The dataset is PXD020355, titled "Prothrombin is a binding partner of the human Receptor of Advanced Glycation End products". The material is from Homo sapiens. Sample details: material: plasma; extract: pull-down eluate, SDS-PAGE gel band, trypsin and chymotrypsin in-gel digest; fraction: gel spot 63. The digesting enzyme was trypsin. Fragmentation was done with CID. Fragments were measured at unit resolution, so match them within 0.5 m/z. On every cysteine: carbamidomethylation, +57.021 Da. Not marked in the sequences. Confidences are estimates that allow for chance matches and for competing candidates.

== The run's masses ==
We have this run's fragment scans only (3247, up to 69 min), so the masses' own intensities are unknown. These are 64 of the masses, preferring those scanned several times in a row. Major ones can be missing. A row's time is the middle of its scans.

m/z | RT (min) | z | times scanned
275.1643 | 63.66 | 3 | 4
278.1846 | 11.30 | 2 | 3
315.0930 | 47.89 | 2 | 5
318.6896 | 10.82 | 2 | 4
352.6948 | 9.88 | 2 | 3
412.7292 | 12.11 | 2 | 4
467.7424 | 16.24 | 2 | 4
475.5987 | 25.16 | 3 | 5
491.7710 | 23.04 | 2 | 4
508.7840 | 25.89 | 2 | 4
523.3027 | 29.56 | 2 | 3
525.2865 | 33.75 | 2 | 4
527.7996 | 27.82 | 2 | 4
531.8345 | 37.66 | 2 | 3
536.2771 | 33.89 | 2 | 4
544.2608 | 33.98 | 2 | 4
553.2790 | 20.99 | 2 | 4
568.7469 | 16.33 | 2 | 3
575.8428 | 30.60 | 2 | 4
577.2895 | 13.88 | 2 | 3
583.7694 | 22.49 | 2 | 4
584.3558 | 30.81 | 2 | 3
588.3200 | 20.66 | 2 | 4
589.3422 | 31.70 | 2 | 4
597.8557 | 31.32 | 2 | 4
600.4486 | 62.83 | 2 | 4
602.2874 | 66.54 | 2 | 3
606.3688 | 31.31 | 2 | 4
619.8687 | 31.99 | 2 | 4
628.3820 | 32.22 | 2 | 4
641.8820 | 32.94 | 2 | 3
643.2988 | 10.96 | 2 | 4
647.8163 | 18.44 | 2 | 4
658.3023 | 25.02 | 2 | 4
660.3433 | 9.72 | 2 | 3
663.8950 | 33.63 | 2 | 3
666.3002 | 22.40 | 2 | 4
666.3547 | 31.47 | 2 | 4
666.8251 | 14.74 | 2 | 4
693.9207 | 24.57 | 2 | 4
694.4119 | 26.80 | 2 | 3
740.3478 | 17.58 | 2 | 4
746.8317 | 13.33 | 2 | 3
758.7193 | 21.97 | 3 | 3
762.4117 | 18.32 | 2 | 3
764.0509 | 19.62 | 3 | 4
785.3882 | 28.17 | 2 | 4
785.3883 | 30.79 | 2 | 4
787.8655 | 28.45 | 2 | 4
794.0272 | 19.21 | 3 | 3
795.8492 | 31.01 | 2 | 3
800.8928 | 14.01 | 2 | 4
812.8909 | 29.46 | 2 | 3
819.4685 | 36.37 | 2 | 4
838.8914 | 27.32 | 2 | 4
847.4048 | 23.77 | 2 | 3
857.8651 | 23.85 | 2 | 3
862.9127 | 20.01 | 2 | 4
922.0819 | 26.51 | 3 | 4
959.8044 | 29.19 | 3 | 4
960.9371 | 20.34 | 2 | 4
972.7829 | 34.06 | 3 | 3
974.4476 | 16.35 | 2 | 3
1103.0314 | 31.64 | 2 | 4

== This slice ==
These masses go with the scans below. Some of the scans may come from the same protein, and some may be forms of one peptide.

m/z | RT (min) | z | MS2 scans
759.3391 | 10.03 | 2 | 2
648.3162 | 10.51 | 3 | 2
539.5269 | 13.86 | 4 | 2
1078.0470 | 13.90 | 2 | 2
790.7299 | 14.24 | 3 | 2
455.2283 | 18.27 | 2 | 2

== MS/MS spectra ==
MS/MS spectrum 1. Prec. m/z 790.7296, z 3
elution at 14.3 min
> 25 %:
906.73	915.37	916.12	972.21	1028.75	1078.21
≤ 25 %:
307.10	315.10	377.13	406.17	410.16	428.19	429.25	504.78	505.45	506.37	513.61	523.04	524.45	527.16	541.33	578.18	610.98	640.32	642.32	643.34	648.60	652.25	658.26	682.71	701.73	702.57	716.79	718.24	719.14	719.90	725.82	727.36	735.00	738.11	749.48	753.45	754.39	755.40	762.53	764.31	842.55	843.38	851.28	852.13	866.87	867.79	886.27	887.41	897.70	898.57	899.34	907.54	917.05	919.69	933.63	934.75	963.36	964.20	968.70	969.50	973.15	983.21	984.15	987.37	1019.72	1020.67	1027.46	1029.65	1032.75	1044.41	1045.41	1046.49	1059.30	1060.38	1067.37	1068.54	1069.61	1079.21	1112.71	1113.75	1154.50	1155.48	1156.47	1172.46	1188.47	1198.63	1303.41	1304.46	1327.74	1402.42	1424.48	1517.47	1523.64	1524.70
Suggested sequence: SQVLLPSKDVMQGTDEHVVCK
Est. probability: 99%
From: Immunoglobulin heavy constant mu (IGHM, P01871)
Peak assignments: y2+ +CK 307.10 | y3+ +V 406.17 | y5+ +HV 642.32 | y7+ +DE 886.27 | y8+ +T 987.37 | y9+ +G 1044.41 | y10+ +Q 1172.46 | y11++ +M 652.25 | y12++ +V 701.73 | y15++ +SKD 866.87 | y16++ +P 915.37 | y17++ +L 972.21 | y18++ +L 1028.75 | y19++ +V 1078.21 | b3+ +SQV 315.10 | b4+ +L 428.19 | b5+ +L 541.33 | b11+ 1198.63 | b18++ 983.21 | b19++ +V 1032.75 | y10-NH3+ 1155.48 | y18-H2O++ 1019.72 | b4-H2O+ 410.16 | y17-NH3++ or y17-H2O++ 963.36 | b4+ 13C 429.25 | y5+ 13C 643.34 | y7+ 13C 887.41 | y9+ 13C 1045.41 | y10-NH3+ 13C 1156.47

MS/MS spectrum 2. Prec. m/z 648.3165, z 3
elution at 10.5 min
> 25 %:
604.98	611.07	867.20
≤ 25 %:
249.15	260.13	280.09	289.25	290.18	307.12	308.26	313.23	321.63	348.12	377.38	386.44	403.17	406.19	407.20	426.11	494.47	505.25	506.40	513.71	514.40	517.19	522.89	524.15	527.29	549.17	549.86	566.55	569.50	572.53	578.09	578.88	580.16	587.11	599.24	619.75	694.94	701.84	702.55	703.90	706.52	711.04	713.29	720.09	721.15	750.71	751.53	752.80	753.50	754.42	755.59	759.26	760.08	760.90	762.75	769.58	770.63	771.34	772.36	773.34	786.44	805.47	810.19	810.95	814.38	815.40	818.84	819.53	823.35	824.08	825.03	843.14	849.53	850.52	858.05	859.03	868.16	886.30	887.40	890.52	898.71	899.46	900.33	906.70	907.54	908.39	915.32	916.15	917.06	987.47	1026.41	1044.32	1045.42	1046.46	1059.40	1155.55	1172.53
Relative to scan 1, this peptide measures about 427.24 Da lighter. Recurring here: scan 1's y2+, y3+, y7+, y8+, y9+, y12++, y15++ and y16++. Moved by the same mass, divided by the ion's charge: that scan's b18++ to 769.58 (b14++ here), b19++ to 818.84 (b15++ here).
Suggested sequence: LPSKDVMQGTDEHVVCK
Est. probability: 99%
From: Immunoglobulin heavy constant mu (IGHM, P01871)
Peak assignments: y2+ +CK 307.12 | y3+ +V 406.19 | y4+ +V 505.25 | y7+ +DEH 886.30 | y8+ +T 987.47 | y9+ +G 1044.32 | y9++ 522.89 | y12++ +VMQ 701.84 | y14++ +KD 823.35 | y15++ +S 867.20 | y16++ +P 915.32 | y16+++ 611.07 | b8+ 899.46 | b14++ 769.58 | b15++ +V 818.84 | y15-H2O++ 858.05 | y16-H2O+++ or y16-NH3+++ 604.98 | y6+ or b7+ 771.34 | y3+ 13C 407.20 | y4+ 13C 506.40 | y7+ 13C 887.40 | y9+ 13C 1045.42

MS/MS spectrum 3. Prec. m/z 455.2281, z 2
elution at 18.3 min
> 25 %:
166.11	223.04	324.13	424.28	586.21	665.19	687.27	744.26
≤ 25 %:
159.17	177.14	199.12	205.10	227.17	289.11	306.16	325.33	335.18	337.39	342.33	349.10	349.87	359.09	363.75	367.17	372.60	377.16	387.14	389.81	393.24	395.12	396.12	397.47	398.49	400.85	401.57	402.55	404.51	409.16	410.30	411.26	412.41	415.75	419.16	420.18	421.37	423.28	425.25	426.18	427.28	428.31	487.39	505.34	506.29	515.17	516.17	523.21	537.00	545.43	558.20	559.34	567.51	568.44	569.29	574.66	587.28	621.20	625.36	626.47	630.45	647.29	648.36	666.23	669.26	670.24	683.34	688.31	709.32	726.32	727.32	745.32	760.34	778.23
Suggested sequence: LICQATGF
Est. probability: 99%
From: Immunoglobulin heavy constant mu (IGHM, P01871) (or a close relative)
Peak assignments: y1+ +F 166.11 | y2+ +G 223.04 | y3+ +T 324.13 | y4+ +A 395.12 | y5+ +Q 523.21 | y6+ +C 683.34 | b2+ +LI 227.17 | b3+ +C 387.14 | b4+ +Q 515.17 | b5+ +A 586.21 | b6+ +T 687.27 | b7+ +G 744.26 | y4-H2O+ 377.16 | y7-H2O+ 778.23 | b5-NH3+ 569.29 | b6-H2O+ 669.26 | b7-H2O+ 726.32 | a2+ 199.12 | y4+ 13C 396.12 | b4+ 13C 516.17 | b5+ 13C 587.28 | b6+ 13C 688.31 | b7+ 13C 745.32

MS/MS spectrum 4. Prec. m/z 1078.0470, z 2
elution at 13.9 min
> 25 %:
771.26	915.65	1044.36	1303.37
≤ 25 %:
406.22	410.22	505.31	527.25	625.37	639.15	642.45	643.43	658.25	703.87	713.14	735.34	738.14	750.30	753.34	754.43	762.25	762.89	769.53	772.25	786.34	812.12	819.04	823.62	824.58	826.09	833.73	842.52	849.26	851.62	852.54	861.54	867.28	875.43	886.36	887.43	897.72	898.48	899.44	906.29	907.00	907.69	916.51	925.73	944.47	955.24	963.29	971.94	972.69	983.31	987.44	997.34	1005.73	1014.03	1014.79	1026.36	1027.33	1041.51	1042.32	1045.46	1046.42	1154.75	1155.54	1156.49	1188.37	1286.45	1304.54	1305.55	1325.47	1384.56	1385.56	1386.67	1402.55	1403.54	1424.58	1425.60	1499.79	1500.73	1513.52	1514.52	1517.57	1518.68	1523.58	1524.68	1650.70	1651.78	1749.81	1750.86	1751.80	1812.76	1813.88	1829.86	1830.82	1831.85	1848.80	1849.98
Against scan 2, the neutral mass is about 212.15 Da heavier. Shared peaks include that scan's y4+, y7+, y8+, y9+ and y16++.
Suggested sequence: VLLPSKDVMQGTDEHVVCK
Est. probability: 99%
From: Immunoglobulin heavy constant mu (IGHM, P01871)
Peak assignments: y4+ 505.31 | y6+ +EH 771.26 | y7+ +D 886.36 | y8+ +T 987.44 | y9+ +G 1044.36 | y11+ +MQ 1303.37 | y12+ +V 1402.55 | y13+ +D 1517.57 | y16+ +PSK 1829.86 | y16++ 915.65 | y17++ +L 971.94 | b7+ 753.34 | b8+ +V 852.54 | b9+ +M 983.31 | b14+ 1513.52 | b15+ +H 1650.70 | b16+ +V 1749.81 | b17+ +V 1848.80 | y9-H2O+ 1026.36 | y11-NH3+ 1286.45 | y16-NH3+ 1812.76 | y16-H2O++ 906.29 | b7-H2O+ 735.34 | b17-H2O+ 1830.82 | y3+ or b4-NH3+ 406.22 | b13+ or y12-H2O+ 1384.56 | b7+ 13C 754.43 | y6+ 13C 772.25 | y7+ 13C 887.43 | y9+ 13C 1045.46 | y11+ 13C 1304.54 | y12+ 13C 1403.54 | b14+ 13C 1514.52 | y13+ 13C 1518.68 | b15+ 13C 1651.78 | b16+ 13C 1750.86 | y16-NH3+ 13C 1813.88 | b17+ 13C 1849.98

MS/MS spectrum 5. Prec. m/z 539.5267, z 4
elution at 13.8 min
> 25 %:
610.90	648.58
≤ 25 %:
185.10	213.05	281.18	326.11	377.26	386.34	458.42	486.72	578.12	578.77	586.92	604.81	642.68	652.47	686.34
Suggested sequence: VLLPSKDVMQGTDEHVVCK
Est. probability: 99%
From: Immunoglobulin heavy constant mu (IGHM, P01871)
Peak assignments: y10++ 586.92 | y16+++ 610.90 | y17+++ +L 648.58 | b2+ +VL 213.05 | b3+ +L 326.11 | a2+ 185.10

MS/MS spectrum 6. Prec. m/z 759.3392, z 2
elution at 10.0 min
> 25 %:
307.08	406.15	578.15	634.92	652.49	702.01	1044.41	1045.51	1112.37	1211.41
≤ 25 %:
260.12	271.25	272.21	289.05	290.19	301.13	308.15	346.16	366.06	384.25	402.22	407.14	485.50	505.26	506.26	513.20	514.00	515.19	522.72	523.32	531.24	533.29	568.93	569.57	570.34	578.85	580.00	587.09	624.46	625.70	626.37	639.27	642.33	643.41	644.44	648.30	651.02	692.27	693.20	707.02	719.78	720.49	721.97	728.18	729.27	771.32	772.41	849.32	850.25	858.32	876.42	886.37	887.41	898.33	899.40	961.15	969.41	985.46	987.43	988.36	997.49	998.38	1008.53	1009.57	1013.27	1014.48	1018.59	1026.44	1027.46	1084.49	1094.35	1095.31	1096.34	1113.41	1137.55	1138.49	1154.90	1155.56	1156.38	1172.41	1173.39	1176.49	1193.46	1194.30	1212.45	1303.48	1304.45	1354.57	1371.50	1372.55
Against scan 2, this peptide measures about 425.26 Da lighter. The peaks in common include scan 2's y2+, y3+, y4+, y7+, y8+, y9+, y9++ and y12++.
Suggested sequence: DVMQGTDEHVVCK
Est. probability: 99%
From: Immunoglobulin heavy constant mu (IGHM, P01871)
Peak assignments: y2+ +CK 307.08 | y3+ +V 406.15 | y4+ +V 505.26 | y5+ +H 642.33 | y6+ +E 771.32 | y7+ +D 886.37 | y8+ +T 987.43 | y9+ +G 1044.41 | y9++ 522.72 | y10+ +Q 1172.41 | y11+ +M 1303.48 | y11++ 652.49 | y12++ +V 702.01 | b3+ +DVM 346.16 | b5+ +QG 531.24 | b8+ +TDE 876.42 | b9+ +H 1013.27 | b10+ +V 1112.37 | b11+ +V 1211.41 | b12+ +C 1371.50 | y2-H2O+ 289.05 | y8-H2O+ 969.41 | y9-H2O+ 1026.44 | b5-H2O+ 513.20 | b7-H2O+ 729.27 | b8-H2O+ 858.32 | b10-H2O+ 1094.35 | b11-H2O+ 1193.46 | b12-NH3+ 1354.57 | y3+ 13C 407.14 | y4+ 13C 506.26 | y6+ 13C 772.41 | y7+ 13C 887.41 | y8+ 13C 988.36 | y9+ 13C 1045.51 | b10+ 13C 1113.41 | y10+ 13C 1173.39 | b11+ 13C 1212.45 | y11+ 13C 1304.45 | b12+ 13C 1372.55

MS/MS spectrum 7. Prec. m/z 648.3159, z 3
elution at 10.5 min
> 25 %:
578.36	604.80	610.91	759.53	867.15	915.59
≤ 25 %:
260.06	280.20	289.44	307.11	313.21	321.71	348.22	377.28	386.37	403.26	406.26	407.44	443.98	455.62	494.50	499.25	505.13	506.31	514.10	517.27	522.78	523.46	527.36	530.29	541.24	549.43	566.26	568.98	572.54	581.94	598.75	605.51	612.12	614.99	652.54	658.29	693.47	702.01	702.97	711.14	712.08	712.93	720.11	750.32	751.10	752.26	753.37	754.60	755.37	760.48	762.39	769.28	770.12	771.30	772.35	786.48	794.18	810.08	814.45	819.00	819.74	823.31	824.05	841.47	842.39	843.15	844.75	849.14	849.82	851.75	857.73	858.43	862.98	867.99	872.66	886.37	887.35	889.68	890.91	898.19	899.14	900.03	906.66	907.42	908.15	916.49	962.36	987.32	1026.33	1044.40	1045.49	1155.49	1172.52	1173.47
The same precursor as scan 2 and at about the same time. Recurring here: scan 2's y7+, y8+, y9+, y12++, y14++, y15++, y16++ and y16+++.
Suggested sequence: LPSKDVMQGTDEHVVCK
Est. probability: 99%
From: Immunoglobulin heavy constant mu (IGHM, P01871)
Peak assignments: y2+ +CK 307.11 | y3+ +V 406.26 | y4+ +V 505.13 | y7+ +DEH 886.37 | y8+ +T 987.32 | y9+ +G 1044.40 | y12++ +VMQ 702.01 | y13++ +D 759.53 | y14++ +K 823.31 | y15++ +S 867.15 | y16++ +P 915.59 | y16+++ 610.91 | b5+ 541.24 | b13++ 720.11 | b15++ +VV 819.00 | b16++ +C 899.14 | y16-H2O+++ 604.80 | b7-H2O++ or y6-H2O++ 377.28 | y6+ or b7+ 771.30 | y3+ 13C 407.44 | y4+ 13C 506.31 | y7+ 13C 887.35 | y9+ 13C 1045.49

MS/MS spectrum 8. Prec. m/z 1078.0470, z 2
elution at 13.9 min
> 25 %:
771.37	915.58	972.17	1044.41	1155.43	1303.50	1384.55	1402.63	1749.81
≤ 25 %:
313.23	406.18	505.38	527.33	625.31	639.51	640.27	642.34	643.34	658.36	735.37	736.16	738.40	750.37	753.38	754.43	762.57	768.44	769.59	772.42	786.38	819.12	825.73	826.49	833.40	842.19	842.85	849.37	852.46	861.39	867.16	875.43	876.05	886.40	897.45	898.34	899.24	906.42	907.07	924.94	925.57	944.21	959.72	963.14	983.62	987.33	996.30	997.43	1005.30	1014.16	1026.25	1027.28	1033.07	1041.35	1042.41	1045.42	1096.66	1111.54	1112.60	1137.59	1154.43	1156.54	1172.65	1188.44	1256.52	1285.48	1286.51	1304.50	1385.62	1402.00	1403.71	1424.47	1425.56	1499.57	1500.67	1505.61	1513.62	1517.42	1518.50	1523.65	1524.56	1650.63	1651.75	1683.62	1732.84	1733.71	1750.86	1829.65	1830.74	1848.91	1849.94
The same precursor as scan 4 and at about the same time. The peaks in common include scan 4's y7+, y8+, y9+, y11+, y12+, y16+, y16++ and y17++.
Suggested sequence: VLLPSKDVMQGTDEHVVCK
Est. probability: 99%
From: Immunoglobulin heavy constant mu (IGHM, P01871)
Peak assignments: y3+ +VCK 406.18 | y5+ +HV 642.34 | y6+ +E 771.37 | y7+ +D 886.40 | y8+ +T 987.33 | y9+ +G 1044.41 | y11+ +MQ 1303.50 | y12+ +V 1402.63 | y16+ 1829.65 | y16++ 915.58 | y17++ +L 972.17 | b7+ 753.38 | b8+ +V 852.46 | b9+ +M 983.62 | b10+ +Q 1111.54 | b13+ +GTD 1384.55 | b14+ +E 1513.62 | b15+ +H 1650.63 | b16+ +V 1749.81 | b16++ 875.43 | b17+ +V 1848.91 | b17++ 924.94 | y5-NH3+ 625.31 | y10-H2O+ 1154.43 | y10-NH3+ 1155.43 | y11-H2O+ 1285.48 | y11-NH3+ 1286.51 | y13-H2O+ 1499.57 | y16-H2O++ 906.42 | y17-H2O++ 963.14 | b7-H2O+ 735.37 | y5+ 13C 643.34 | b7+ 13C 754.43 | y6+ 13C 772.42 | y9+ 13C 1045.42 | y10-NH3+ 13C 1156.54 | y11+ 13C 1304.50 | b13+ 13C 1385.62 | y12+ 13C 1403.71 | b15+ 13C 1651.75 | b16+ 13C 1750.86 | y16+ 13C 1830.74 | b17+ 13C 1849.94

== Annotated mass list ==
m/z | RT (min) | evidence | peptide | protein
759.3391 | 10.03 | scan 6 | DVMQGTDEHVVCK | IGHM
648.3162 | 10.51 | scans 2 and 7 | LPSKDVMQGTDEHVVCK | IGHM
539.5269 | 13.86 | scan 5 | VLLPSKDVMQGTDEHVVCK | IGHM
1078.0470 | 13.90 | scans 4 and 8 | VLLPSKDVMQGTDEHVVCK | IGHM
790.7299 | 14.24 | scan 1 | SQVLLPSKDVMQGTDEHVVCK | IGHM
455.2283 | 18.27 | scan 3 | LICQATGF | IGHM (or a close relative)

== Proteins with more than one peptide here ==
- Scans 1, 2, 3, 4, 5, 6, 7 and 8: 5 peptides of Immunoglobulin heavy constant mu (IGHM, P01871). These scans cover residues 69-89 and 132-139 of its 474 residues. 1 of the peptides could also come from a close relative.